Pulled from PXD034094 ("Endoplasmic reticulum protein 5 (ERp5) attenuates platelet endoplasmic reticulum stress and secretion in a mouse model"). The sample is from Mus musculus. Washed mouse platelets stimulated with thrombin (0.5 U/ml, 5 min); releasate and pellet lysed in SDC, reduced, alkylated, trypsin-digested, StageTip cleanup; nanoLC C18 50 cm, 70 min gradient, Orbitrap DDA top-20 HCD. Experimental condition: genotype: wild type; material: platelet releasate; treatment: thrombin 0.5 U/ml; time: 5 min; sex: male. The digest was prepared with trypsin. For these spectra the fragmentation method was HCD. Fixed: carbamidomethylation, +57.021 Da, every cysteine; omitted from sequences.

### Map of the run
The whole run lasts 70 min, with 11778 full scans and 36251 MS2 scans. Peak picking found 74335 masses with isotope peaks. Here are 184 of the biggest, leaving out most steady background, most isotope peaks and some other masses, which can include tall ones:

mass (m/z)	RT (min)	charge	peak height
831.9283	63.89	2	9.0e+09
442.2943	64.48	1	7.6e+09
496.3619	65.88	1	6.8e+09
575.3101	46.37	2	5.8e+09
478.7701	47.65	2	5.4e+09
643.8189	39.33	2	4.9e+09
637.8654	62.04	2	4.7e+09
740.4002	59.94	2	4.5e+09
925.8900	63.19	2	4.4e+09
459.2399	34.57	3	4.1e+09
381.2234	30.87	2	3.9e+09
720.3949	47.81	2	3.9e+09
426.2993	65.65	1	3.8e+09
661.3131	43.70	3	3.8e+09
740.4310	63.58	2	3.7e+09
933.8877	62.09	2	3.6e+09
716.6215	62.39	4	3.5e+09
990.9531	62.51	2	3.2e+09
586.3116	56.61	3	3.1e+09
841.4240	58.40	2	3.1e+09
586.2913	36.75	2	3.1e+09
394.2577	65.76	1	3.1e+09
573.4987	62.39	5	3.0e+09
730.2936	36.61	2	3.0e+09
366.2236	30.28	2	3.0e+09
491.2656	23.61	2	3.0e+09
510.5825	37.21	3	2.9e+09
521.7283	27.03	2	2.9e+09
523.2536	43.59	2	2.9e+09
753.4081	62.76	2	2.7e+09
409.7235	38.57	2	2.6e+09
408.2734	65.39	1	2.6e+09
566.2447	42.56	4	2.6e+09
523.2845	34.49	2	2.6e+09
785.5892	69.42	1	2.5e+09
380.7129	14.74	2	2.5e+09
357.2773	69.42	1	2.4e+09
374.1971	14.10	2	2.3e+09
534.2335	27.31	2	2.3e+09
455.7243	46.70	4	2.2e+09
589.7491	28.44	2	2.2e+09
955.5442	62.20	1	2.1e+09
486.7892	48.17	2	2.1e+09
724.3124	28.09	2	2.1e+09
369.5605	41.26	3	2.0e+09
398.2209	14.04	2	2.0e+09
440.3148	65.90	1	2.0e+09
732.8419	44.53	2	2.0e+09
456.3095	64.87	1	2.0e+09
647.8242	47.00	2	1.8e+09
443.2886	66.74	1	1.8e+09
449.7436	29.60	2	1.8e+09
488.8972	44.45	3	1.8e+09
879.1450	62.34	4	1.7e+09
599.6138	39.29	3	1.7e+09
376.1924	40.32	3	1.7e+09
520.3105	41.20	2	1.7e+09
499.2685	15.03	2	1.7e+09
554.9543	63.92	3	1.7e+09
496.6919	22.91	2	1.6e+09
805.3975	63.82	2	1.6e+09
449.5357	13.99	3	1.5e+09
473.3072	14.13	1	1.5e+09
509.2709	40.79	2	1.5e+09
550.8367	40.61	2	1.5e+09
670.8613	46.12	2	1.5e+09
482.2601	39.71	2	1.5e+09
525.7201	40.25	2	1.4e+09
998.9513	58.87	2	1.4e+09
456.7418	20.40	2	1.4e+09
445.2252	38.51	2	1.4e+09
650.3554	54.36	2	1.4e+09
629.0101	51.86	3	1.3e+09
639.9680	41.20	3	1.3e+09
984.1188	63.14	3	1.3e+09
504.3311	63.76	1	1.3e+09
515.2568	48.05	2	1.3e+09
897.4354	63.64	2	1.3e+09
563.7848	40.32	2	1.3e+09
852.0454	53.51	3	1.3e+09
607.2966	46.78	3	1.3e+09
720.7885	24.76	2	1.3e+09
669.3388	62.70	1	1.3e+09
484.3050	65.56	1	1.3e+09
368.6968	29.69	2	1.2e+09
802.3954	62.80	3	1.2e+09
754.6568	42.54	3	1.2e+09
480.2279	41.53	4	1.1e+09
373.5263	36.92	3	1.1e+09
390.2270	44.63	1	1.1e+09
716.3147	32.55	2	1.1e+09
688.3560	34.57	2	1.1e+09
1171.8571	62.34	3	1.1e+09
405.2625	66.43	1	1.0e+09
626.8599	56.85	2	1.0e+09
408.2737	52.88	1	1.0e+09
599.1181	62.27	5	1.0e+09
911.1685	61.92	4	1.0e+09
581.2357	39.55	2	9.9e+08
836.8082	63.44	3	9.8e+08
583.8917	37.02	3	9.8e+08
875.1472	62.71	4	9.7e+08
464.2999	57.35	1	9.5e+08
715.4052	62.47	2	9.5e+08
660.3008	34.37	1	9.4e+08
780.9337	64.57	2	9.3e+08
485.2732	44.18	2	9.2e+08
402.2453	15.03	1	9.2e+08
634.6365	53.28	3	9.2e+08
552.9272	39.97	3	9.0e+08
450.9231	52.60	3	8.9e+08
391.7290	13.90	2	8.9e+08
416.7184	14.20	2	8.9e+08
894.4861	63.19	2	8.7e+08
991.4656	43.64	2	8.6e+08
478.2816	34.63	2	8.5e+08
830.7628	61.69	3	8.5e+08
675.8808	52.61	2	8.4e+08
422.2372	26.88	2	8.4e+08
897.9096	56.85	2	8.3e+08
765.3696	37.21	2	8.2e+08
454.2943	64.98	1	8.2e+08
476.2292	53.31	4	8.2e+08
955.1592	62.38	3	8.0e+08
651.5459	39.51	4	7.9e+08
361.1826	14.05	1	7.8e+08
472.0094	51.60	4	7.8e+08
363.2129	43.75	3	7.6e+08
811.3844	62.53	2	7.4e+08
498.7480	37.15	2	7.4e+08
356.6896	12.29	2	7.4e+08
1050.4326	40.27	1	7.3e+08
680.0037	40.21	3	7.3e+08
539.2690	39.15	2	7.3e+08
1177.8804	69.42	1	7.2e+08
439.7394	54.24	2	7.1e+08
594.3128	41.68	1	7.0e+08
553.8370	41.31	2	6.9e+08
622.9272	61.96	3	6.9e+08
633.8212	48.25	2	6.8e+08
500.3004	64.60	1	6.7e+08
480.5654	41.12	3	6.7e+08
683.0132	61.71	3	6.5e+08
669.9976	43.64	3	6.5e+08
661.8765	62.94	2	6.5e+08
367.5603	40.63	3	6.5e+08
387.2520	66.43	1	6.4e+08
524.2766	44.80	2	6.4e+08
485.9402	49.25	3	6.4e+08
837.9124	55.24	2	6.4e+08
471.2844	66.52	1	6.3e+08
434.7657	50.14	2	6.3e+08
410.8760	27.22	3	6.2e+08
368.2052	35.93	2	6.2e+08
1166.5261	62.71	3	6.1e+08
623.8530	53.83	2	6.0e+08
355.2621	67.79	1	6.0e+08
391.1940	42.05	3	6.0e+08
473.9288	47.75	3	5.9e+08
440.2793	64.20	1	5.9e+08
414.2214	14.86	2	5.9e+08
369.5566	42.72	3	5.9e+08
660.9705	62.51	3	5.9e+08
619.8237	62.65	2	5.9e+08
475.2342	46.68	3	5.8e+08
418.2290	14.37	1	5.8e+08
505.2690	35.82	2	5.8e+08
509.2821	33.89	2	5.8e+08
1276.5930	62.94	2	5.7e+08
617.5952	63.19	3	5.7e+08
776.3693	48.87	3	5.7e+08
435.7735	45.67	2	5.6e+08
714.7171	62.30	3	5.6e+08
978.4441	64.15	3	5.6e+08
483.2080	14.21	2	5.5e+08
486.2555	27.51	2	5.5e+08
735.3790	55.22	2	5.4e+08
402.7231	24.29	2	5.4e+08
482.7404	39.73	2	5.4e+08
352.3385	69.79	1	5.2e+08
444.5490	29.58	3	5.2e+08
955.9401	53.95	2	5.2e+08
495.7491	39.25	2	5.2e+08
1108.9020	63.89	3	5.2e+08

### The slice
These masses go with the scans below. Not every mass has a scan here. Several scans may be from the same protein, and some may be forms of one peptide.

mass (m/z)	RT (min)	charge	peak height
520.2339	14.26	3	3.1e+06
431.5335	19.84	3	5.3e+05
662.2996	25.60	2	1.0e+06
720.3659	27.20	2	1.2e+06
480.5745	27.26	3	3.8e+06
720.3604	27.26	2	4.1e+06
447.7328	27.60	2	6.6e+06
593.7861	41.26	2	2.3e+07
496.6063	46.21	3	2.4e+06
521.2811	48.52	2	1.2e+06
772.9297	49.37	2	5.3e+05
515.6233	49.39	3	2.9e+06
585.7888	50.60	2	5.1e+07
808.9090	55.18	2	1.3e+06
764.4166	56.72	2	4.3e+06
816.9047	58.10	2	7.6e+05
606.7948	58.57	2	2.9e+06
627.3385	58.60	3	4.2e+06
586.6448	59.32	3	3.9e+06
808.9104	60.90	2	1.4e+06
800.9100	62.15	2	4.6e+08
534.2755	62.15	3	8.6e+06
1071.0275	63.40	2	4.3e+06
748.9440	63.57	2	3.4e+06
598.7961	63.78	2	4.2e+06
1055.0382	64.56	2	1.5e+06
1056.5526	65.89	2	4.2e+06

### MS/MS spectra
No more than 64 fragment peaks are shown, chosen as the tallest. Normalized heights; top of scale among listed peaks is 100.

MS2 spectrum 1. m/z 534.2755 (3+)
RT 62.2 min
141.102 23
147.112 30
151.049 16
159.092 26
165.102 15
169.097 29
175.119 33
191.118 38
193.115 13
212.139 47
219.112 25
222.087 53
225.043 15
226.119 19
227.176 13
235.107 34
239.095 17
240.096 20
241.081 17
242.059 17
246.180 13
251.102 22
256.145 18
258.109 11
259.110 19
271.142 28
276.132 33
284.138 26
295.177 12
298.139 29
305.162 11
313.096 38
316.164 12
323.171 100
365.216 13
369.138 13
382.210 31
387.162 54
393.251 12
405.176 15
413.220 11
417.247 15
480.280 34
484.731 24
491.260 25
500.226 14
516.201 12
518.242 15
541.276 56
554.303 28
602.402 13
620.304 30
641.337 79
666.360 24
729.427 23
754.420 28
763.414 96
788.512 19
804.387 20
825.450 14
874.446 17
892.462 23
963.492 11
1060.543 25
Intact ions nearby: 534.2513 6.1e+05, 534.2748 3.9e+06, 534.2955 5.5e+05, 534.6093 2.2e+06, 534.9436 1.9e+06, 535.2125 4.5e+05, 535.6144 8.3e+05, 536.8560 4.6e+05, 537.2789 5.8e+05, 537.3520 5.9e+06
Marked peaks: 147.112 -> y1 +K, 246.180 -> y2 +V, 393.251 -> y3 +F, 480.280 -> y4 +S, 666.360 -> y5 +W, 763.414 -> y6 +P, 382.210 -> y6^2, 892.462 -> y7 +E, 963.492 -> y8 +A, 1060.543 -> y9 +P, 219.112 -> b2 +FA, 316.164 -> b3 +P, 413.220 -> b4 +P, 541.276 -> b5 +Q, 874.446 -> y7-18, 191.118 -> a2, 298.139 -> int PAE, 323.171 -> int PPQ, 491.260 -> int PPQPA, 518.242 -> int PWSF, 620.304 -> int PPQPAE, 159.092 -> W immonium
ID: FAPPQPAEPWSFVK - confident

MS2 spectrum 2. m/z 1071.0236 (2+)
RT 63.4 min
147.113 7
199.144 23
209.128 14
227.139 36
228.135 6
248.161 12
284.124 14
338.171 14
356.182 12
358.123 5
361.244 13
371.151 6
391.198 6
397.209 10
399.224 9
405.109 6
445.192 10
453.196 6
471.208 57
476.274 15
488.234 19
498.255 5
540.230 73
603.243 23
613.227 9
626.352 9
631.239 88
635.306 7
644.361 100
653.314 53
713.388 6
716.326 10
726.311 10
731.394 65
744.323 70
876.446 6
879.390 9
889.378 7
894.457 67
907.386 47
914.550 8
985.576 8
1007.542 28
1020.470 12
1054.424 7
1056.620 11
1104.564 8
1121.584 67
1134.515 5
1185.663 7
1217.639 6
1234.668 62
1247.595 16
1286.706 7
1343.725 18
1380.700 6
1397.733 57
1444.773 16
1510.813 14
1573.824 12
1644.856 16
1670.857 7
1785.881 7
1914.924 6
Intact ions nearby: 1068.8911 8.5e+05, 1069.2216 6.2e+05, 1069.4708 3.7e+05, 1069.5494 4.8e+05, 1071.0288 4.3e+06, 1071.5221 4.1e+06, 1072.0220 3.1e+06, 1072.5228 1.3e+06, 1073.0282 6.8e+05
Marked peaks: 147.113 -> y1 +K, 248.161 -> y2 +T, 361.244 -> y3 +L, 476.274 -> y4 +D, 644.361 -> y6 +PA, 731.394 -> y7 +S, 894.457 -> y8 +Y, 1007.542 -> y9 +I, 1121.584 -> y10 +N, 1234.668 -> y11 +L, 1397.733 -> y12 +Y, 1510.813 -> y13 +L, 1670.857 -> y14 +C, 1785.881 -> y15 +D, 1914.924 -> y16 +E, 227.139 -> b2 +(+26.02)-IS, 356.182 -> b3 +E, 471.208 -> b4 +D, 631.239 -> b5 +C, 744.323 -> b6 +L, 907.386 -> b7 +Y, 1020.470 -> b8 +L, 1134.515 -> b9 +N, 1247.595 -> b10 +I, 626.352 -> y6-18, 713.388 -> y7-18, 876.446 -> y8-18, 1104.564 -> y10-17, 1217.639 -> y11-17, 1380.700 -> y12-17, 209.128 -> b2-18, 338.171 -> b3-18, 453.196 -> b4-18, 613.227 -> b5-18, 726.311 -> b6-18, 889.378 -> b7-18, 199.144 -> a2, 603.243 -> a5, 716.326 -> a6, 879.390 -> a7, 228.135 -> int LN, 284.124 -> int PAD, 391.198 -> int YLN, 397.209 -> int PADL, 405.109 -> int EDC, 498.255 -> int PADLT
ID: (+26.02)-ISEDCLYLNIYSPADLTK - likely

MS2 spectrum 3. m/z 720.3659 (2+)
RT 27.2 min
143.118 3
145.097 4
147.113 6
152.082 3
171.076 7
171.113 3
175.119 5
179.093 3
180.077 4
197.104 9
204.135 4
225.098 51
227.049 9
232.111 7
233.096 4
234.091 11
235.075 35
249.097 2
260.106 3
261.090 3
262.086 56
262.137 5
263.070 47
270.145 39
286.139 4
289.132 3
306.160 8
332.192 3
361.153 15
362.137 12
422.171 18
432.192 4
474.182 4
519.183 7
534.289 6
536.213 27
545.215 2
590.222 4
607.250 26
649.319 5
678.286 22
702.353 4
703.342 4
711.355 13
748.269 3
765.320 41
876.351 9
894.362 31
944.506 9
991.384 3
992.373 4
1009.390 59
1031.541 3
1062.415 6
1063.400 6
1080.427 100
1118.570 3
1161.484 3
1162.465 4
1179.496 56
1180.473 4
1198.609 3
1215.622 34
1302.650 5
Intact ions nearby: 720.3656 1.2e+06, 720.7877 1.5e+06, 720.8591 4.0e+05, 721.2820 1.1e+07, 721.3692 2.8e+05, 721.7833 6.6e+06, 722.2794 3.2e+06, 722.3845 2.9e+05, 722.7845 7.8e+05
Marked peaks: 147.113 -> y1 +K, 204.135 -> y2 +G, 332.192 -> y3 +Q, 534.289 -> y5 +TT, 649.319 -> y6 +D, 944.506 -> y9 +PVV, 1031.541 -> y10 +S, 1118.570 -> y11 +S, 1215.622 -> y12 +P, 1302.650 -> y13 +S, 225.098 -> b2 +HS, 197.104 -> a2, 711.355 -> precursor-18^2
ID: HSPSSPVVDTTQGK - probable

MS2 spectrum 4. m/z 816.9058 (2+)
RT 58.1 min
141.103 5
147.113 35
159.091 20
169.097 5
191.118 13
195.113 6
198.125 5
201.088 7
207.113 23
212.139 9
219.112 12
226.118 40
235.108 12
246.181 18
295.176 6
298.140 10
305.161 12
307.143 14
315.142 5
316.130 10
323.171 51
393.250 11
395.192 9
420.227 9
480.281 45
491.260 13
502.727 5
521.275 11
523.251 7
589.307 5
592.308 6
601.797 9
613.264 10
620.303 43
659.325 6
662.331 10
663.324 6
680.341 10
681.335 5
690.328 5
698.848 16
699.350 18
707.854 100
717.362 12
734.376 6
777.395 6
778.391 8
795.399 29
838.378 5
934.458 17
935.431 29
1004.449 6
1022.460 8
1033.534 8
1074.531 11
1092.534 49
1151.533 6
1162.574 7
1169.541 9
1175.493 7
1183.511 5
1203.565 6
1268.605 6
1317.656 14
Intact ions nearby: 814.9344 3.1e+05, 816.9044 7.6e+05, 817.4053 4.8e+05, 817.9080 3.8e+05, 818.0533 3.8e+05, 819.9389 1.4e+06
Compared with scan 1, this peptide measures about 31.99 Da heavier. Shared peaks include that scan's b2, y1, y2, y3 and y4. Shifted by that mass: scan 1's y6 to 795.399, y9 to 1092.534.
Marked peaks: 147.113 -> y1 +K, 246.181 -> y2 +V, 393.250 -> y3 +F, 480.281 -> y4 +S, 795.399 -> y6 +PW(+31.99), 1092.534 -> y9 +PAE, 1317.656 -> y11 +PQ, 659.325 -> y11^2, 707.854 -> y12^2 +P, 219.112 -> b2 +FA, 680.341 -> y5-18, 777.395 -> y6-18, 1074.531 -> y9-18, 1203.565 -> y10-17, 601.797 -> y10-18^2, 698.848 -> y12-18^2, 191.118 -> a2, 141.103 -> int AP-28, 169.097 -> int AP, 195.113 -> int PP, 198.125 -> int PQ-28, 201.088 -> int AE, 207.113 -> int SF-28, 226.118 -> int PQ, 235.108 -> int SF, 298.140 -> int PAE, 316.130 -> int PW(+31.99), 323.171 -> int PPQ, 395.192 -> int PAEP, 420.227 -> int PPQP, 491.260 -> int PPQPA, 523.251 -> int PQPAE, 613.264 -> int PAEPW(+31.99), 620.303 -> int PPQPAE, 159.091 -> W immonium, 699.350 -> y12-18^2 isotope
ID: FAPPQPAEPW(+31.99)SFVK - probable

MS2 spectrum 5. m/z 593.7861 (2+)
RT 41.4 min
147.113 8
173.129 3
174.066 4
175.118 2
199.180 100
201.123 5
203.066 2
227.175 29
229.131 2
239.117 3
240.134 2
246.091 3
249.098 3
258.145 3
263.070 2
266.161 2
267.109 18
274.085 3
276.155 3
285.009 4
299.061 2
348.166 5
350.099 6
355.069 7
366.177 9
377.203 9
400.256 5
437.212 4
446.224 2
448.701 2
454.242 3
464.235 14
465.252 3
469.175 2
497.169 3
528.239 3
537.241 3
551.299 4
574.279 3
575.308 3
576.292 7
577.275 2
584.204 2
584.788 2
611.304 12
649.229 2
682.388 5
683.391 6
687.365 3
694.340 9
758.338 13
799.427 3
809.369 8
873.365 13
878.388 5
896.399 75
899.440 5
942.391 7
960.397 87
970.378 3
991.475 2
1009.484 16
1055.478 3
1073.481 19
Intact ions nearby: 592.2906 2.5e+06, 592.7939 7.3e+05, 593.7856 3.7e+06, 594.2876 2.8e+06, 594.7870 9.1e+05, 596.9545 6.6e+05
Marked peaks: 147.113 -> y1 +K, 276.155 -> y2 +E, 377.203 -> y3 +T, 464.235 -> y4 +S, 611.304 -> y5 +F, 758.338 -> y6 +M(+15.99), 873.365 -> y7 +D, 960.397 -> y8 +S, 1073.481 -> y9 +L, 537.241 -> y9^2, 227.175 -> b2 +IL, 258.145 -> y2-18, 446.224 -> y4-18, 694.340 -> y6-64, 809.369 -> y7-64, 896.399 -> y8-64, 942.391 -> y8-18, 1009.484 -> y9-64, 1055.478 -> y9-18, 528.239 -> y9-18^2, 199.180 -> a2, 173.129 -> int LS-28, 201.123 -> int LS, 203.066 -> int SD, 263.070 -> int DM(+15.99), 350.099 -> int SDM(+15.99), 497.169 -> int SDM(+15.99)F
ID: ILSDM(+15.99)FSTEK - confident

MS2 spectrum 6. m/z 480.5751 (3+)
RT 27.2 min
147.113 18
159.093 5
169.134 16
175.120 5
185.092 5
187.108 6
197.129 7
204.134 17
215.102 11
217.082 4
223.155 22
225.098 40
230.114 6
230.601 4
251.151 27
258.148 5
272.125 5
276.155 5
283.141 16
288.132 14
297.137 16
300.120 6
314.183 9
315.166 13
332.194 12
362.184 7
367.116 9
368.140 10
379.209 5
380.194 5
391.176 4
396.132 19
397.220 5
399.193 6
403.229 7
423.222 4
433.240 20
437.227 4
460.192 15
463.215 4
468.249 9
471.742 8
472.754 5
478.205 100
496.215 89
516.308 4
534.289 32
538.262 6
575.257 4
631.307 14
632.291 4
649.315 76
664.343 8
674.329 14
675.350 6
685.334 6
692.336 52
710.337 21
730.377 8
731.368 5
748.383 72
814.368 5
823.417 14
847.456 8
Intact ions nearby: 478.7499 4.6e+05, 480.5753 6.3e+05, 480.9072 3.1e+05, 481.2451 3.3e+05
Same neutral mass as scan 3, in a different charge state and at about the same time. Recurring here: that scan's b2, y1, y2, y3, y5 and y6.
Marked peaks: 147.113 -> y1 +K, 204.134 -> y2 +G, 332.194 -> y3 +Q, 433.240 -> y4 +T, 534.289 -> y5 +T, 649.315 -> y6 +D, 748.383 -> y7 +V, 847.456 -> y8 +V, 472.754 -> y9^2 +P, 225.098 -> b2 +HS, 496.215 -> b5 +PSS, 297.137 -> b6^2 +P, 692.336 -> b7 +V, 187.108 -> y2-17, 314.183 -> y3-18, 315.166 -> y3-17, 631.307 -> y6-18, 632.291 -> y6-17, 730.377 -> y7-18, 391.176 -> b4-18, 478.205 -> b5-18, 575.257 -> b6-18, 288.132 -> b6-18^2, 674.329 -> b7-18, 664.343 -> a7, 169.134 -> int PV-28, 185.092 -> int SP, 197.129 -> int PV, 215.102 -> int VD, 217.082 -> int DT, 230.114 -> int TQ, 272.125 -> int SPS, 468.249 -> int PSSPV
ID: HSPSSPVVDTTQGK - confident

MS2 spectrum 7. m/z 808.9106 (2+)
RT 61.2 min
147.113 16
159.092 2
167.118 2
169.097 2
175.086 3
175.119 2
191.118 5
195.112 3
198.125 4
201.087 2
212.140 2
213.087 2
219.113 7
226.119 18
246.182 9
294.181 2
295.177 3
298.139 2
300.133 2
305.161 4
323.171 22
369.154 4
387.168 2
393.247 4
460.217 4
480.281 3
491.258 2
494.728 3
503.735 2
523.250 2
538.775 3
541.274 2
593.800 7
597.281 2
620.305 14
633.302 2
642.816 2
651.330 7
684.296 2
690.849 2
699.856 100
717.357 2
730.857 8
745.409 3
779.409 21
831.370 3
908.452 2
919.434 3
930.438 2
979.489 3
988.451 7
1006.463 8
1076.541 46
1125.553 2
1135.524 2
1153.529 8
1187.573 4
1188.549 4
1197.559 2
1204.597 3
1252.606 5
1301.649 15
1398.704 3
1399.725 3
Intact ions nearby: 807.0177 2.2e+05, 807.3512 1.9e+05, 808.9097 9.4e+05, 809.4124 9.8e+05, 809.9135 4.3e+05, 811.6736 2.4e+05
Compared with scan 1, the neutral mass is about 16.00 Da heavier. Shared peaks include scan 1's b2, b5, y1, y2, y3 and y4. Shifted by that mass: that scan's y6 to 779.409, y7 to 908.452, y8 to 979.489, y9 to 1076.541.
Marked peaks: 147.113 -> y1 +K, 246.182 -> y2 +V, 393.247 -> y3 +F, 480.281 -> y4 +S, 779.409 -> y6 +PW(+15.99), 908.452 -> y7 +E, 979.489 -> y8 +A, 1076.541 -> y9 +P, 538.775 -> y9^2, 1204.597 -> y10 +Q, 1301.649 -> y11 +P, 651.330 -> y11^2, 1398.704 -> y12 +P, 699.856 -> y12^2, 219.113 -> b2 +FA, 541.274 -> b5 +PPQ, 1187.573 -> y10-17, 593.800 -> y10-18^2, 642.816 -> y11-17^2, 690.849 -> y12-18^2, 191.118 -> a2, 167.118 -> int PP-28, 169.097 -> int AP, 195.112 -> int PP, 198.125 -> int PQ-28, 201.087 -> int AE, 226.119 -> int PQ, 298.139 -> int PAE, 300.133 -> int PW(+15.99), 323.171 -> int PPQ, 369.154 -> int PW(+15.99)S-18, 387.168 -> int PW(+15.99)S, 491.258 -> int PPQPA, 523.250 -> int PQPAE, 620.305 -> int PPQPAE, 633.302 -> int PW(+15.99)SFV, 684.296 -> int PAEPW(+15.99)S, 159.092 -> W immonium
ID: FAPPQPAEPW(+15.99)SFVK - likely / FAPPQPAEP(+15.99)WSFVK - unlikely

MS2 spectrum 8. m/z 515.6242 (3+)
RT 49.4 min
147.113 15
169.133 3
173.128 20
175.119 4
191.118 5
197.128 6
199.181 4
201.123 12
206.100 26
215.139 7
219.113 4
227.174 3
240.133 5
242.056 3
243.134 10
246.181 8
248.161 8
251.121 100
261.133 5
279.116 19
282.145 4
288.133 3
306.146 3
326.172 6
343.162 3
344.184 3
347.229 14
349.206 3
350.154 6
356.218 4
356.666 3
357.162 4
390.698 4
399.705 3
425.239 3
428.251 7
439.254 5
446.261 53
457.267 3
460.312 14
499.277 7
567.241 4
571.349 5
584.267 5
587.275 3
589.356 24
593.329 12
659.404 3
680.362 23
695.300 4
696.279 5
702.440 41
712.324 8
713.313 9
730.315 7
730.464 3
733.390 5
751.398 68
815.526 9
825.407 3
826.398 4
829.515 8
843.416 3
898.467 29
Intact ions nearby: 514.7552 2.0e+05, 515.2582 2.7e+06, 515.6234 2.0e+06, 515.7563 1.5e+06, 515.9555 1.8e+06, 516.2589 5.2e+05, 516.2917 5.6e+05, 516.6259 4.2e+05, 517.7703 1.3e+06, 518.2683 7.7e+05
Marked peaks: 147.113 -> y1 +K, 246.181 -> y2 +V, 347.229 -> y3 +T, 460.312 -> y4 +I, 589.356 -> y5 +E, 702.440 -> y6 +L, 815.526 -> y7 +L, 843.416 -> b7, 571.349 -> y5-18, 240.133 -> b2-17, 584.267 -> b5-17, 712.324 -> b6-18, 713.313 -> b6-17, 356.666 -> b6-18^2, 357.162 -> b6-17^2, 825.407 -> b7-18, 826.398 -> b7-17, 326.172 -> int EIT-18, 344.184 -> int EIT, 356.218 -> int ELL, 457.267 -> int LEIT
ID: QKTENELLEITVK - confident
Likely interfering peptide: MFASFPTTK/2 at m/z 515.26, with 248.161 -> y2, 279.116 -> b2, 349.206 -> y3, 350.154 -> b3, 446.261 -> y4, 593.329 -> y5, 680.362 -> y6, 751.398 -> y7, 898.467 -> y8

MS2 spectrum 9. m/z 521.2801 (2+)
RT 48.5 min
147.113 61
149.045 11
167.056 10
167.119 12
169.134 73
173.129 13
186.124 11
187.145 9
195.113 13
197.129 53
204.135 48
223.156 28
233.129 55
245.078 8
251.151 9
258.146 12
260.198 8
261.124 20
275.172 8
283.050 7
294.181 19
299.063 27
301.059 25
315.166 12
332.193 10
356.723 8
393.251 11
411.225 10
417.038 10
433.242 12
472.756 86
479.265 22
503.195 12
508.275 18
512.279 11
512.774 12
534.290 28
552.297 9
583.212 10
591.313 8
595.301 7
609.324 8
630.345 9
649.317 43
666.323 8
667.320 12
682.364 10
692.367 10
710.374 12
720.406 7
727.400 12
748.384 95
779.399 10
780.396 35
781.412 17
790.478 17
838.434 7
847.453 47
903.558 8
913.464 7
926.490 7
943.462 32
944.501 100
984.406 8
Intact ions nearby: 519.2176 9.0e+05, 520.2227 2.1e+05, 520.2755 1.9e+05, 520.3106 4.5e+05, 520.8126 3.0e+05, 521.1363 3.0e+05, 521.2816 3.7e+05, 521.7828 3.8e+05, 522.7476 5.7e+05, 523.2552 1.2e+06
Marked peaks: 147.113 -> y1 +K, 204.135 -> y2 +G, 332.193 -> y3 +Q, 433.242 -> y4 +T, 534.290 -> y5 +T, 649.317 -> y6 +D, 748.384 -> y7 +V, 847.453 -> y8 +V, 944.501 -> y9 +P, 472.756 -> y9^2, 195.113 -> b2 +PP, 294.181 -> b3 +V, 393.251 -> b4 +V, 508.275 -> b5 +D, 609.324 -> b6 +T, 710.374 -> b7 +T, 838.434 -> b8 +Q, 186.124 -> y2-18, 315.166 -> y3-17, 926.490 -> y9-18, 591.313 -> b6-18, 692.367 -> b7-18, 167.119 -> a2, 512.279 -> precursor-18^2, 512.774 -> precursor-17^2, 169.134 -> int PV-28, 197.129 -> int PV, 411.225 -> int PVVD
ID: PPVVDTTQGK - confident

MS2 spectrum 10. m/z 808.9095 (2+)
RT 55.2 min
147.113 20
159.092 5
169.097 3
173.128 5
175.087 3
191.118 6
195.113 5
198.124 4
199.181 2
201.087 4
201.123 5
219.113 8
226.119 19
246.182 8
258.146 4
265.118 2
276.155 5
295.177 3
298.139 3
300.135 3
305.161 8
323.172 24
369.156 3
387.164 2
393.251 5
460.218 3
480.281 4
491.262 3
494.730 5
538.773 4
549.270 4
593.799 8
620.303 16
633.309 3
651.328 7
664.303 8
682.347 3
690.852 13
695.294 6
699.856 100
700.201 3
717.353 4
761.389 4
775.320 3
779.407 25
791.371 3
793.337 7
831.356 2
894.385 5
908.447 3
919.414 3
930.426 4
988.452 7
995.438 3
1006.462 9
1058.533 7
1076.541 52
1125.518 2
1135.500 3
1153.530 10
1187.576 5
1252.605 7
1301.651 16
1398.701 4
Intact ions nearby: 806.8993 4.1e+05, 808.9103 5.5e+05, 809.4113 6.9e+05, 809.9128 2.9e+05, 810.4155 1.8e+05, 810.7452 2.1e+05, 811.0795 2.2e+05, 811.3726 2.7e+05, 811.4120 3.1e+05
Compared with scan 1, the neutral mass is about 16.00 Da heavier. The peaks in common include scan 1's b2, y1, y2, y3 and y4. Shifted by that mass: that scan's y6 to 779.407, y7 to 908.447, y9 to 1076.541.
Marked peaks: 147.113 -> y1 +K, 246.182 -> y2 +V, 393.251 -> y3 +F, 480.281 -> y4 +S, 779.407 -> y6 +PW(+15.99), 908.447 -> y7 +E, 1076.541 -> y9 +PA, 538.773 -> y9^2, 1301.651 -> y11 +PQ, 651.328 -> y11^2, 1398.701 -> y12 +P, 699.856 -> y12^2, 219.113 -> b2 +FA, 761.389 -> y6-18, 1058.533 -> y9-18, 1187.576 -> y10-17, 593.799 -> y10-18^2, 690.852 -> y12-18^2, 191.118 -> a2, 169.097 -> int AP, 195.113 -> int PP, 198.124 -> int PQ-28, 201.087 -> int AE, 226.119 -> int PQ, 298.139 -> int PAE, 300.135 -> int PW(+15.99), 323.172 -> int PPQ, 369.156 -> int PW(+15.99)S-18, 387.164 -> int PW(+15.99)S, 491.262 -> int PPQPA, 620.303 -> int PPQPAE, 159.092 -> W immonium
ID: FAPPQPAEPW(+15.99)SFVK - likely

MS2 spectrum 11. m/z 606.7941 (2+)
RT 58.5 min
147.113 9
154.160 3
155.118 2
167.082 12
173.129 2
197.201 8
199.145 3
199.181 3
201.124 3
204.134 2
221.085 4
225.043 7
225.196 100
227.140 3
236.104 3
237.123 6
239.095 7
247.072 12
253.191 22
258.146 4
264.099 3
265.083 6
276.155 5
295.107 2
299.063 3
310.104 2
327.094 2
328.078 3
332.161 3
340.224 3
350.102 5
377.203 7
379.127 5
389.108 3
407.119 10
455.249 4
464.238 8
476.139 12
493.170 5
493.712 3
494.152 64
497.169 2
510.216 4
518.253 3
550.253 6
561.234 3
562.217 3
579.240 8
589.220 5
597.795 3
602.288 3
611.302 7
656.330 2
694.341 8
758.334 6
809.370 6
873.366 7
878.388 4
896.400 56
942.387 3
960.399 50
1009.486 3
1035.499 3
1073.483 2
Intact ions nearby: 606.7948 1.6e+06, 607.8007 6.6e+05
Compared with scan 5, this peptide measures about 26.02 Da heavier. The peaks in common include scan 5's y2, y3, y4, y5, y6, y7, y8 and y9. Moved by the same mass: scan 5's b2 to 253.191.
Marked peaks: 147.113 -> y1 +K, 276.155 -> y2 +E, 377.203 -> y3 +T, 464.238 -> y4 +S, 611.302 -> y5 +F, 758.334 -> y6 +M(+15.99), 873.366 -> y7 +D, 960.399 -> y8 +S, 1073.483 -> y9 +L, 253.191 -> b2 +(+26.02)-IL, 340.224 -> b3 +S, 455.249 -> b4 +D, 602.288 -> b5 +M(+15.99), 258.146 -> y2-18, 694.341 -> y6-64, 809.370 -> y7-64, 896.400 -> y8-64, 942.387 -> y8-18, 1009.486 -> y9-64, 225.196 -> a2, 597.795 -> precursor-18^2, 173.129 -> int LS-28, 201.124 -> int LS, 350.102 -> int SDM(+15.99), 497.169 -> int SDM(+15.99)F
ID: (+26.02)-ILSDM(+15.99)FSTEK - probable

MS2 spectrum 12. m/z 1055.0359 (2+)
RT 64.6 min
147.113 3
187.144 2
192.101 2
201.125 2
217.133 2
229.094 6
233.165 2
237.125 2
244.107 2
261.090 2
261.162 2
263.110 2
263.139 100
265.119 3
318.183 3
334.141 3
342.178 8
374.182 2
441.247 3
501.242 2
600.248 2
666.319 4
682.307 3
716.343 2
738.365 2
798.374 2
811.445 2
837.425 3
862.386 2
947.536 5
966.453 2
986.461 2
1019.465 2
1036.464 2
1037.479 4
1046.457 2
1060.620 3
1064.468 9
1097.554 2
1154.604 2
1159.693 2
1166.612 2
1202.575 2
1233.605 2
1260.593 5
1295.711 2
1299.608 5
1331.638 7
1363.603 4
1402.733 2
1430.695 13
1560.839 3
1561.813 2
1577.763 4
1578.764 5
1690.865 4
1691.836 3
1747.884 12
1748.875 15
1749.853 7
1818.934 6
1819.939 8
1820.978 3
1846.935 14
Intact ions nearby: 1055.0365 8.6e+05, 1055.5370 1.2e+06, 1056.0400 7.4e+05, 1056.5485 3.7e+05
Marked peaks: 263.139 -> y2 +PF, 265.119 -> b2 +YT, 798.374 -> b7, 1064.468 -> b9 +EH, 1260.593 -> b11 +PV, 1331.638 -> b12 +A, 666.319 -> b12^2, 1430.695 -> b13 +V, 1577.763 -> b14 +F, 1690.865 -> b15 +L, 1747.884 -> b16 +G, 1846.935 -> b17 +V, 334.141 -> b3-18, 1046.457 -> b9-18, 237.125 -> a2, 201.125 -> int SL, 233.165 -> int FL-28, 261.162 -> int FL, 318.183 -> int AVF, 1578.764 -> b14 isotope, 1748.875 -> b16 isotope
ID: YTSLEGFEHPVAVFLGVPF - confident

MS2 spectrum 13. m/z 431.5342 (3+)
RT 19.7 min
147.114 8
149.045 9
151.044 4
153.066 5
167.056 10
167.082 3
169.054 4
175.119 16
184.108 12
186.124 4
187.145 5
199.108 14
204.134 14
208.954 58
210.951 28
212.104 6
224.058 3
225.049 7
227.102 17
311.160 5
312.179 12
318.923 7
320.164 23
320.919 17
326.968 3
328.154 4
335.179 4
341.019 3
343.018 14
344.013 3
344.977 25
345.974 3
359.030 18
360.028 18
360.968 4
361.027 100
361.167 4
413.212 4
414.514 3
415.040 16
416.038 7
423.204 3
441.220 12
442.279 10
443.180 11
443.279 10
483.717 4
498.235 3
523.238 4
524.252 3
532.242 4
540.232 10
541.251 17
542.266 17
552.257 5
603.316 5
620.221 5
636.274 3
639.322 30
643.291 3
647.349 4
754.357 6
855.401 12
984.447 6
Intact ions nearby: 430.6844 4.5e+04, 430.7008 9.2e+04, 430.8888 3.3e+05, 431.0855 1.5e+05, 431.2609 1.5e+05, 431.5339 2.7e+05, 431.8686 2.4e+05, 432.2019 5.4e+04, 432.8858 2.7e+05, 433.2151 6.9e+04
Marked peaks: 175.119 -> y1 +R, 312.179 -> y2 +H, 441.220 -> y3 +E, 542.266 -> y4 +T, 639.322 -> y5 +P, 320.164 -> y5^2, 754.357 -> y6 +D, 855.401 -> y7 +T, 984.447 -> y8 +E, 541.251 -> y9^2 +P, 361.167 -> y9^3, 212.104 -> b2 +NP, 423.204 -> y3-18, 524.252 -> y4-18, 311.160 -> y5-18^2, 483.717 -> y8-18^2, 532.242 -> y9-18^2, 636.274 -> b6-18, 184.108 -> a2, 328.154 -> int PET, 443.180 -> int PETD, 540.232 -> int PPETD
ID: NPPETDPTEHR - confident

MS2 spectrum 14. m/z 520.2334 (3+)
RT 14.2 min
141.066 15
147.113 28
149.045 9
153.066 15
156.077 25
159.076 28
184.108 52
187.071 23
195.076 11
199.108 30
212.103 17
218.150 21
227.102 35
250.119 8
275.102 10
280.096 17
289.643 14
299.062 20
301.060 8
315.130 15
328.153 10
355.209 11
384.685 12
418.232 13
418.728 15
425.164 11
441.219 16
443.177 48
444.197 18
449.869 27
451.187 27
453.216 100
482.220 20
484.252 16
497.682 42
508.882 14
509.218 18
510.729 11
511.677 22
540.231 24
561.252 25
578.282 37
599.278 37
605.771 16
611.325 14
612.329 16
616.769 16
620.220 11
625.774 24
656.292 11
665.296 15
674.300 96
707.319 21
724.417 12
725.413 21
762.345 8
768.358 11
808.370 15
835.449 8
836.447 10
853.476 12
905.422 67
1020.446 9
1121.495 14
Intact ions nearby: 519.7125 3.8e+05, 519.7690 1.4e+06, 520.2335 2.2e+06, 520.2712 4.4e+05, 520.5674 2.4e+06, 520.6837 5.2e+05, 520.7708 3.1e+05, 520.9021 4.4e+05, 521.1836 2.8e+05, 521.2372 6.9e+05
Compared with scan 13, the neutral mass is about 266.10 Da heavier. Shared peaks include that scan's b2. Shifted by that mass: that scan's y1 to 441.219 (y3 here), y2 to 578.282 (y4 here), y3 to 707.319 (y5 here), y4 to 808.370 (y6 here), y5 to 905.422 (y7 here).
Marked peaks: 156.077 -> y1 +H, 441.219 -> y3 +RE, 578.282 -> y4 +H, 289.643 -> y4^2, 707.319 -> y5 +E, 808.370 -> y6 +T, 905.422 -> y7 +P, 453.216 -> y7^2, 1020.446 -> y8 +D, 510.729 -> y8^2, 1121.495 -> y9 +T, 561.252 -> y9^2, 625.774 -> y10^2 +E, 674.300 -> y11^2 +P, 449.869 -> y11^3, 482.220 -> y12^3 +P, 212.103 -> b2 +NP, 616.769 -> y10-18^2, 665.296 -> y11-18^2, 195.076 -> b2-17, 184.108 -> a2, 199.108 -> int PT, 227.102 -> int PE, 328.153 -> int PET, 443.177 -> int PETD, 540.231 -> int PPETD
ID: NPPETDPTEHREH - confident

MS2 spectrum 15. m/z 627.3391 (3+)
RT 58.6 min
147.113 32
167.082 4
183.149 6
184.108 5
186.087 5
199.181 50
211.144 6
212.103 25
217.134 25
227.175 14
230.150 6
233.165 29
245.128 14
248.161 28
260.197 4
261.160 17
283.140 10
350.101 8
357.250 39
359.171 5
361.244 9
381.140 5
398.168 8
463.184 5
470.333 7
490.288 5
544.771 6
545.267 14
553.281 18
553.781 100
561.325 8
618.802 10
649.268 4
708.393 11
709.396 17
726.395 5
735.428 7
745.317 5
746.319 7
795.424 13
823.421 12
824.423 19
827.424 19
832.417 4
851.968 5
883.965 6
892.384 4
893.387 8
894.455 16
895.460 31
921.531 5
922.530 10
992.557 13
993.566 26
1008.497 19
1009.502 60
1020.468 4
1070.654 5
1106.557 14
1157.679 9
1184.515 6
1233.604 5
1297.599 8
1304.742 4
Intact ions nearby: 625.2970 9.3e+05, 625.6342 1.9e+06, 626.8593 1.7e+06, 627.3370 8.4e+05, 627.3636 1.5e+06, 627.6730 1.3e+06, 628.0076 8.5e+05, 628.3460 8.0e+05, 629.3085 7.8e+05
Relative to scan 5, the neutral mass is about 693.44 Da heavier. Recurring here: that scan's b2 and y1. Moved by the same mass, divided by the ion's charge: that scan's y3 to 1070.654 (y9 here), y4 to 1157.679 (y10 here), y5 to 1304.742 (y11 here), y9^2 to 883.965 (y15^2 here).
Marked peaks: 147.113 -> y1 +K, 260.197 -> y2 +L, 357.250 -> y3 +P, 470.333 -> y4 +L, 1070.654 -> y9, 1157.679 -> y10 +S, 1304.742 -> y11 +F, 726.395 -> y12^2 +M(+15.99), 827.424 -> y14^2 +SD, 883.965 -> y15^2 +L, 227.175 -> b2 +IL, 1297.599 -> b11, 795.424 -> y14-64^2, 851.968 -> y15-64^2, 1233.604 -> b11-64, 199.181 -> a2, 350.101 -> int SDM(+15.99), 463.184 -> int LSDM(+15.99)
ID: ILSDM(+15.99)FSTEKEILPLK - confident

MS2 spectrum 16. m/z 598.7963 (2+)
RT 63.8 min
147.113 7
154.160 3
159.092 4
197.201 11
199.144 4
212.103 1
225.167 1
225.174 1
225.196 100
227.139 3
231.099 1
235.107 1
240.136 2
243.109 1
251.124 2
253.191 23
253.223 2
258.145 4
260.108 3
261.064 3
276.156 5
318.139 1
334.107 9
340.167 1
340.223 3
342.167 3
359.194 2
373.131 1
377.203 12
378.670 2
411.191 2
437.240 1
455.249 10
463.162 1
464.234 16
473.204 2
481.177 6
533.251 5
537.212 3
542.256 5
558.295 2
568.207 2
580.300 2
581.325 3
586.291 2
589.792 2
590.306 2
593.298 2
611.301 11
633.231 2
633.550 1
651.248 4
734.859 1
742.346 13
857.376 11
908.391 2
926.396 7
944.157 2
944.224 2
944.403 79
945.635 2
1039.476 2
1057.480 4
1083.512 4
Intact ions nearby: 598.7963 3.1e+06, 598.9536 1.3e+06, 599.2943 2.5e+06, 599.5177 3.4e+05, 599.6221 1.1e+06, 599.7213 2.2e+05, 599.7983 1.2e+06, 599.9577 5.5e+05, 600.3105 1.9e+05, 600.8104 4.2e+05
Relative to scan 11, this peptide measures about 16.00 Da lighter. Recurring here: that scan's b2, b3, b4, y1, y2, y3, y4 and y5. Shifted by that mass: that scan's b5 to 586.291, y6 to 742.346, y7 to 857.376, y8 to 944.403, y9 to 1057.480.
Marked peaks: 147.113 -> y1 +K, 276.156 -> y2 +E, 377.203 -> y3 +T, 464.234 -> y4 +S, 611.301 -> y5 +F, 742.346 -> y6 +M, 857.376 -> y7 +D, 944.403 -> y8 +S, 1057.480 -> y9 +L, 253.191 -> b2 +(+26.02)-IL, 340.223 -> b3 +S, 455.249 -> b4 +D, 586.291 -> b5 +M, 258.145 -> y2-18, 359.194 -> y3-18, 593.298 -> y5-18, 926.396 -> y8-18, 1039.476 -> y9-18, 437.240 -> b4-18, 225.196 -> a2, 558.295 -> a5, 589.792 -> precursor-18^2, 231.099 -> int TE, 235.107 -> int FS, 334.107 -> int SDM, 481.177 -> int SDMF
ID: (+26.02)-ILSDMFSTEK - likely

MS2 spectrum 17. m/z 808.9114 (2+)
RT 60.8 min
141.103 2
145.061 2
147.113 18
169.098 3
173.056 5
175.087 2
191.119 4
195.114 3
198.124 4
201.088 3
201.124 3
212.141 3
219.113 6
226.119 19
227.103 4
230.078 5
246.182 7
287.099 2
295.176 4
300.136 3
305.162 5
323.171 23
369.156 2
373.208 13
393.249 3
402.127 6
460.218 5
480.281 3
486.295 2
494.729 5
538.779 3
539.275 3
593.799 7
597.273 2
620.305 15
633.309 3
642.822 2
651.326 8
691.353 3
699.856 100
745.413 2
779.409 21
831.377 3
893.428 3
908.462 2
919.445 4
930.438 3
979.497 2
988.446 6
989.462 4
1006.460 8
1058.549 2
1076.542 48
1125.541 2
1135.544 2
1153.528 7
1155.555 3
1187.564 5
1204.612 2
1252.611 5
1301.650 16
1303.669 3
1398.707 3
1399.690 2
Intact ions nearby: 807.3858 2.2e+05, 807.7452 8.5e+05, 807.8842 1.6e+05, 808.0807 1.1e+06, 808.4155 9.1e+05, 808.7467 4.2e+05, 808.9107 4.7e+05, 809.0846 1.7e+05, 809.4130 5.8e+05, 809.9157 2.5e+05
Compared with scan 1, this peptide measures about 16.00 Da heavier. Shared peaks include that scan's b2, y1, y2, y3 and y4. Moved by the same mass: scan 1's y6 to 779.409, y7 to 908.462, y8 to 979.497, y9 to 1076.542.
Marked peaks: 147.113 -> y1 +K, 246.182 -> y2 +V, 393.249 -> y3 +F, 480.281 -> y4 +S, 779.409 -> y6 +PW(+15.99), 908.462 -> y7 +E, 979.497 -> y8 +A, 1076.542 -> y9 +P, 538.779 -> y9^2, 1204.612 -> y10 +Q, 1301.650 -> y11 +P, 651.326 -> y11^2, 1398.707 -> y12 +P, 699.856 -> y12^2, 219.113 -> b2 +FA, 1187.564 -> y10-17, 593.799 -> y10-18^2, 642.822 -> y11-17^2, 691.353 -> b7-18, 191.119 -> a2, 141.103 -> int AP-28, 169.098 -> int AP, 195.114 -> int PP, 198.124 -> int PQ-28, 201.088 -> int AE, 226.119 -> int PQ, 227.103 -> int EP, 300.136 -> int PW(+15.99), 323.171 -> int PPQ, 620.305 -> int PPQPAE
ID: FAPPQPAEPW(+15.99)SFVK - likely / FAPPQPAEP(+15.99)WSFVK - unlikely

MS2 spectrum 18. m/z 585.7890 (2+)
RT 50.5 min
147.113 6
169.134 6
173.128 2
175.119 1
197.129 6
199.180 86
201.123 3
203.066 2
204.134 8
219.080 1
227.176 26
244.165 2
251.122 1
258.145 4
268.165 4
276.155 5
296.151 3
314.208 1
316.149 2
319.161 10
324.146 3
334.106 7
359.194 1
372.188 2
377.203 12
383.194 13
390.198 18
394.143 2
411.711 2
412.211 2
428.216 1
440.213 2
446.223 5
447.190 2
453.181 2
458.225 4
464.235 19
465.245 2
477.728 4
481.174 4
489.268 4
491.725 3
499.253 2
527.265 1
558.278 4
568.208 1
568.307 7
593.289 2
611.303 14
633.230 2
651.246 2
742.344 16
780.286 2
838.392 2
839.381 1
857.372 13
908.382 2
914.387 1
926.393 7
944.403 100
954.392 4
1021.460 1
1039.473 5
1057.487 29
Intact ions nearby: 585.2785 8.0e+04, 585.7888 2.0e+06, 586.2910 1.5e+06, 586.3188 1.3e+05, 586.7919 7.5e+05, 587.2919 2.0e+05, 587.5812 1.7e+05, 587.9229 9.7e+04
Relative to scan 5, this peptide measures about 15.99 Da lighter. Recurring here: that scan's b2, y1, y2, y3, y4 and y5. Shifted by that mass: that scan's y6 to 742.344, y7 to 857.372, y8 to 944.403, y9 to 1057.487.
Marked peaks: 147.113 -> y1 +K, 276.155 -> y2 +E, 377.203 -> y3 +T, 464.235 -> y4 +S, 611.303 -> y5 +F, 742.344 -> y6 +M, 857.372 -> y7 +D, 944.403 -> y8 +S, 1057.487 -> y9 +L, 227.176 -> b2 +IL, 314.208 -> b3 +S, 258.145 -> y2-18, 359.194 -> y3-18, 446.223 -> y4-18, 593.289 -> y5-18, 926.393 -> y8-18, 1039.473 -> y9-18, 199.180 -> a2, 173.128 -> int LS-28, 201.123 -> int LS, 203.066 -> int SD, 316.149 -> int LSD, 334.106 -> int SDM, 394.143 -> int DMF, 447.190 -> int LSDM, 481.174 -> int SDMF
ID: ILSDMFSTEK - confident

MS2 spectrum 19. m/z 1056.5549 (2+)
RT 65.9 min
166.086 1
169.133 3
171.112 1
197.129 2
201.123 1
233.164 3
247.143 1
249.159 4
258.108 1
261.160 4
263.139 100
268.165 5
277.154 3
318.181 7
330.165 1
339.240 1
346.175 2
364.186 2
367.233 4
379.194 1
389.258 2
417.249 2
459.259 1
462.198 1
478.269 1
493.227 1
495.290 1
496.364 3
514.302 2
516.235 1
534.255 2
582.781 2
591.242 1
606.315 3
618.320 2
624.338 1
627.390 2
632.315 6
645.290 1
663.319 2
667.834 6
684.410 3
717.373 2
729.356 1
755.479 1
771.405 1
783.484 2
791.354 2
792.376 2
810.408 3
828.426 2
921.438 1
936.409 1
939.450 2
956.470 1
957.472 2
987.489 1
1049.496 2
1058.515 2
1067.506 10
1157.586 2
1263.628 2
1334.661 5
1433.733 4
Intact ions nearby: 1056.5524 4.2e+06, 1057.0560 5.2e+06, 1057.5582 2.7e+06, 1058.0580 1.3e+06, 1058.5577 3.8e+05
Marked peaks: 166.086 -> y1 +F, 263.139 -> y2 +P, 277.154 -> b2 +YI, 364.186 -> b3 +S, 606.315 -> b5 +LE, 810.408 -> b7 +GF, 939.450 -> b8 +E, 1067.506 -> b9 +Q, 1263.628 -> b11 +PV, 1334.661 -> b12 +A, 1433.733 -> b13 +V, 346.175 -> b3-18, 459.259 -> b4-18, 921.438 -> b8-18, 1049.496 -> b9-18, 249.159 -> a2, 169.133 -> int PV-28, 171.112 -> int VA, 197.129 -> int PV, 201.123 -> int IS, 233.164 -> int FL-28, 247.143 -> int VF, 258.108 -> int EQ, 261.160 -> int FL, 268.165 -> int PVA, 318.181 -> int AVF, 330.165 -> int SLE, 367.233 -> int PVAV, 417.249 -> int VAVF, 462.198 -> int GFEQ, 514.302 -> int PVAVF, 627.390 -> int PVAVFL
ID: YISLEGFEQPVAVFLGVPF - confident

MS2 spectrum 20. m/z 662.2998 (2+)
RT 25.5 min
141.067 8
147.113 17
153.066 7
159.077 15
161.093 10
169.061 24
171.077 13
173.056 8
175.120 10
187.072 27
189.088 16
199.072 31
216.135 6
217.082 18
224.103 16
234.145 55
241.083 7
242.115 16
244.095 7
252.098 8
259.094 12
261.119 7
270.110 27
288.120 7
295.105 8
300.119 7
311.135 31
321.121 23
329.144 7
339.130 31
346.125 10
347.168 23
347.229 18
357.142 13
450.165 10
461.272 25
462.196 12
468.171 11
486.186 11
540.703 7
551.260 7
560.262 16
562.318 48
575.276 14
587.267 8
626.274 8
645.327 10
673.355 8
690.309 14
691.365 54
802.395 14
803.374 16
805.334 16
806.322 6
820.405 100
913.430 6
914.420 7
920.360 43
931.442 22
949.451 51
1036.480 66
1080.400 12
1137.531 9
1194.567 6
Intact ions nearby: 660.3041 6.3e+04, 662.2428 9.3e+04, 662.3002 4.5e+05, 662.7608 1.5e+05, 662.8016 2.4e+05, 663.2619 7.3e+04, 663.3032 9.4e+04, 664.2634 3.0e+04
Marked peaks: 147.113 -> y1 +K, 234.145 -> y2 +S, 347.229 -> y3 +L, 461.272 -> y4 +N, 562.318 -> y5 +T, 691.365 -> y6 +E, 820.405 -> y7 +E, 949.451 -> y8 +E, 1036.480 -> y9 +S, 1137.531 -> y10 +T, 187.072 -> b2 +EG, 288.120 -> b3 +T, 216.135 -> y2-18, 673.355 -> y6-18, 802.395 -> y7-18, 803.374 -> y7-17, 931.442 -> y8-18, 560.262 -> y10-18^2, 169.061 -> b2-18, 270.110 -> b3-18, 357.142 -> b4-18, 486.186 -> b5-18, 159.077 -> a2, 161.093 -> int TS-28, 171.077 -> int TS-18, 189.088 -> int TS, 199.072 -> int SE-18, 217.082 -> int SE, 241.083 -> int EE-18, 259.094 -> int EE, 346.125 -> int SEE
ID: EGTSEEETNLSK - confident

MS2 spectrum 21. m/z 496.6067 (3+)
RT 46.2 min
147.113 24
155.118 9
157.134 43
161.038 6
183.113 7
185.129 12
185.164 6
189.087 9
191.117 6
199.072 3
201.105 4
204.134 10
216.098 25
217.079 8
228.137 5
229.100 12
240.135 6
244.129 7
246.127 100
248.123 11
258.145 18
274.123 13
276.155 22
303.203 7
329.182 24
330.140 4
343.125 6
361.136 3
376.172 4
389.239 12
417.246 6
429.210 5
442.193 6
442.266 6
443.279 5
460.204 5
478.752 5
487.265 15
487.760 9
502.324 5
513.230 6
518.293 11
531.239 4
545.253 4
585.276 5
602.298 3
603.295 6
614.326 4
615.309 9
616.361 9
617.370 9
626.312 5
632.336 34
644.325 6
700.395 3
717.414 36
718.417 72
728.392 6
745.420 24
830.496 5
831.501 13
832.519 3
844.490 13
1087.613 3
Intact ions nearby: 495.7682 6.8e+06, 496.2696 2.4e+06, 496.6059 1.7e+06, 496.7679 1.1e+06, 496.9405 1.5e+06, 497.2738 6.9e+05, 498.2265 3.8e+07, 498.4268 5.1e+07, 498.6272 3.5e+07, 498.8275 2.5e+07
Marked peaks: 147.113 -> y1 +K, 204.134 -> y2 +G, 303.203 -> y3 +V, 417.246 -> y4 +N, 518.293 -> y5 +T, 632.336 -> y6 +N, 745.420 -> y7 +I, 844.490 -> y8 +V, 1087.613 -> y11 +SGV, 185.129 -> b2 +AI, 545.253 -> b6, 644.325 -> b7 +V, 614.326 -> y6-18, 615.309 -> y6-17, 728.392 -> y7-17, 626.312 -> b7-18, 157.134 -> a2, 244.129 -> int SGV, 329.182 -> int INT, 330.140 -> int NTN, 361.136 -> int SESG, 429.210 -> int NTNV
ID: AISESGVVINTNVGK - confident
Likely interfering peptide: CLTNLIEK/2 at m/z 495.77, with 274.123 -> b2, 276.155 -> y2, 389.239 -> y3, 502.324 -> y4, 602.298 -> b5, 717.414 -> y6, 830.496 -> y7

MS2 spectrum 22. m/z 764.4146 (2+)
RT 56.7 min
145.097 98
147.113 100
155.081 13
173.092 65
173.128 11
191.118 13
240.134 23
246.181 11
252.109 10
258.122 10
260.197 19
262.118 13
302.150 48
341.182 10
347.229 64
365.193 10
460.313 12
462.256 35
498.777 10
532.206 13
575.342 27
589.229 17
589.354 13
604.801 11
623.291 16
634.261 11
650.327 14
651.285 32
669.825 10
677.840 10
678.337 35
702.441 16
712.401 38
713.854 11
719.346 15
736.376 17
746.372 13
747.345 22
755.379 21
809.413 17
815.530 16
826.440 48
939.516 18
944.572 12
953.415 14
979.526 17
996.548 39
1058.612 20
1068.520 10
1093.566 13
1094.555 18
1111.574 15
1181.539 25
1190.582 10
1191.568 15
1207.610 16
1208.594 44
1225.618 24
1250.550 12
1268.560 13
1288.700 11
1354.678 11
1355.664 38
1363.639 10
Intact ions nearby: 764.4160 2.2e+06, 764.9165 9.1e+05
Relative to scan 8, the neutral mass is about 17.04 Da lighter. Shared peaks include scan 8's y1, y2, y3, y4, y5, y6 and y7.
Marked peaks: 147.113 -> y1 +K, 246.181 -> y2 +V, 347.229 -> y3 +T, 460.313 -> y4 +I, 589.354 -> y5 +E, 702.441 -> y6 +L, 815.530 -> y7 +L, 944.572 -> y8 +E, 1058.612 -> y9 +N, 1288.700 -> y11 +TE, 240.134 -> b2 +(-17.03)-QK, 341.182 -> b3 +T, 1068.520 -> b9
ID: (-17.03)-QKTENELLEITVK - confident

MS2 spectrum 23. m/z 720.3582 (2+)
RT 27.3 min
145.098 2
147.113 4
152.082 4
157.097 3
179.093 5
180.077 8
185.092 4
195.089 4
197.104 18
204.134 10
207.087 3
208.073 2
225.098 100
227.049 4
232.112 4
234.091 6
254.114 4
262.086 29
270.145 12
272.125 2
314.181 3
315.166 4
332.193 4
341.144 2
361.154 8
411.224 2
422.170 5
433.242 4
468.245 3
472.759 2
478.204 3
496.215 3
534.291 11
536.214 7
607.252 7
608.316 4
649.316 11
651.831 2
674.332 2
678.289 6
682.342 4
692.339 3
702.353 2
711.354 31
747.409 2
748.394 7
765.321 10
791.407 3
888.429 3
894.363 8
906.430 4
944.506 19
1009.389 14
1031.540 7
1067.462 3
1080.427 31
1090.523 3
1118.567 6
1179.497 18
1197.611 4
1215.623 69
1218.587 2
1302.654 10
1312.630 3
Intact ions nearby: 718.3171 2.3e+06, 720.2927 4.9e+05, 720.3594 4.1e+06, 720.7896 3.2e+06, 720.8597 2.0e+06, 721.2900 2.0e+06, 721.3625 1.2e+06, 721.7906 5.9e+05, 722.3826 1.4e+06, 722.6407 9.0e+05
The same neutral mass as scan 6, in a different charge state and at about the same time. The peaks in common include scan 6's b7, y1, y2, y3, y4, y5, y6 and y9^2.
Marked peaks: 147.113 -> y1 +K, 204.134 -> y2 +G, 332.193 -> y3 +Q, 433.242 -> y4 +T, 534.291 -> y5 +T, 649.316 -> y6 +D, 944.506 -> y9 +PVV, 472.759 -> y9^2, 1031.540 -> y10 +S, 1118.567 -> y11 +S, 1215.623 -> y12 +P, 608.316 -> y12^2, 1302.654 -> y13 +S, 651.831 -> y13^2, 225.098 -> b2 +HS, 496.215 -> b5 +PSS, 692.339 -> b7 +PV, 791.407 -> b8 +V, 906.430 -> b9 +D, 314.181 -> y3-18, 315.166 -> y3-17, 1197.611 -> y12-18, 207.087 -> b2-18, 478.204 -> b5-18, 674.332 -> b7-18, 888.429 -> b9-18, 1090.523 -> b11-18, 1218.587 -> b12-18, 197.104 -> a2, 711.354 -> precursor-18^2, 157.097 -> int SP-28, 185.092 -> int SP, 254.114 -> int SPS-18, 272.125 -> int SPS, 411.224 -> int PVVD, 468.245 -> int PSSPV
ID: HSPSSPVVDTTQGK - confident

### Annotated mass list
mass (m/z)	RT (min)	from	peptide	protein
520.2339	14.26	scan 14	NPPETDPTEHREH	a variant or close relative of Ces1c
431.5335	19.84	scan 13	NPPETDPTEHR	a variant or close relative of Ces1c
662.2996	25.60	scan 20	EGTSEEETNLSK	a variant or close relative of Ces1c
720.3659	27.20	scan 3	HSPSSPVVDTTQGK	a variant or close relative of Ces1c
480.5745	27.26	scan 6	HSPSSPVVDTTQGK	a variant or close relative of Ces1c
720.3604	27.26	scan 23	HSPSSPVVDTTQGK	a variant or close relative of Ces1c
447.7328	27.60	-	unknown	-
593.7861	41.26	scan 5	ILSDM(+15.99)FSTEK	Ces1c
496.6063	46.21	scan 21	AISESGVVINTNVGK	Ces1c
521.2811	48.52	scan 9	PPVVDTTQGK	Ces1c
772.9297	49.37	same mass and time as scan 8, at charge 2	QKTENELLEITVK	a variant or close relative of Ces1c
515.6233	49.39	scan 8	QKTENELLEITVK	a variant or close relative of Ces1c
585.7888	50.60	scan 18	ILSDMFSTEK	Ces1c
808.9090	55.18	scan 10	FAPPQPAEPW(+15.99)SFVK (uncertain)	Ces1c (or a close relative), if the peptide is right
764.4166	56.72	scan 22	(-17.03)-QKTENELLEITVK	a variant or close relative of Ces1c
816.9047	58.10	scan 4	FAPPQPAEPW(+31.99)SFVK	Ces1c (or a close relative)
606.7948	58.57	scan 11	(+26.02)-ILSDM(+15.99)FSTEK	Ces1c
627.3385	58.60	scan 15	ILSDM(+15.99)FSTEKEILPLK	Ces1c
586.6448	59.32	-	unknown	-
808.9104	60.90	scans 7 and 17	FAPPQPAEPW(+15.99)SFVK (uncertain)	Ces1c (or a close relative), if the peptide is right
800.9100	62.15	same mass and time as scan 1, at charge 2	FAPPQPAEPWSFVK	Ces1c (or a close relative)
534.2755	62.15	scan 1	FAPPQPAEPWSFVK	Ces1c (or a close relative)
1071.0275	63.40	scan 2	(+26.02)-ISEDCLYLNIYSPADLTK (uncertain)	Ces1c, if the peptide is right
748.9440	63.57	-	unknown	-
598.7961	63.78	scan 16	(+26.02)-ILSDMFSTEK (uncertain)	Ces1c, if the peptide is right
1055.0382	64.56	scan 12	YTSLEGFEHPVAVFLGVPF	a variant or close relative of Ces1c
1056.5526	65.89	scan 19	YISLEGFEQPVAVFLGVPF	Ces1c

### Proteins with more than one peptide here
- Scans 1, 3, 4, 5, 6, 8, 9, 11, 12, 13, 14, 15, 18, 19, 20, 21, 22 and 23: 12 peptides of Carboxylesterase 1C (Ces1c, P23953) or of its close relatives. Scans 2, 7, 10, 16 and 17 may belong here too.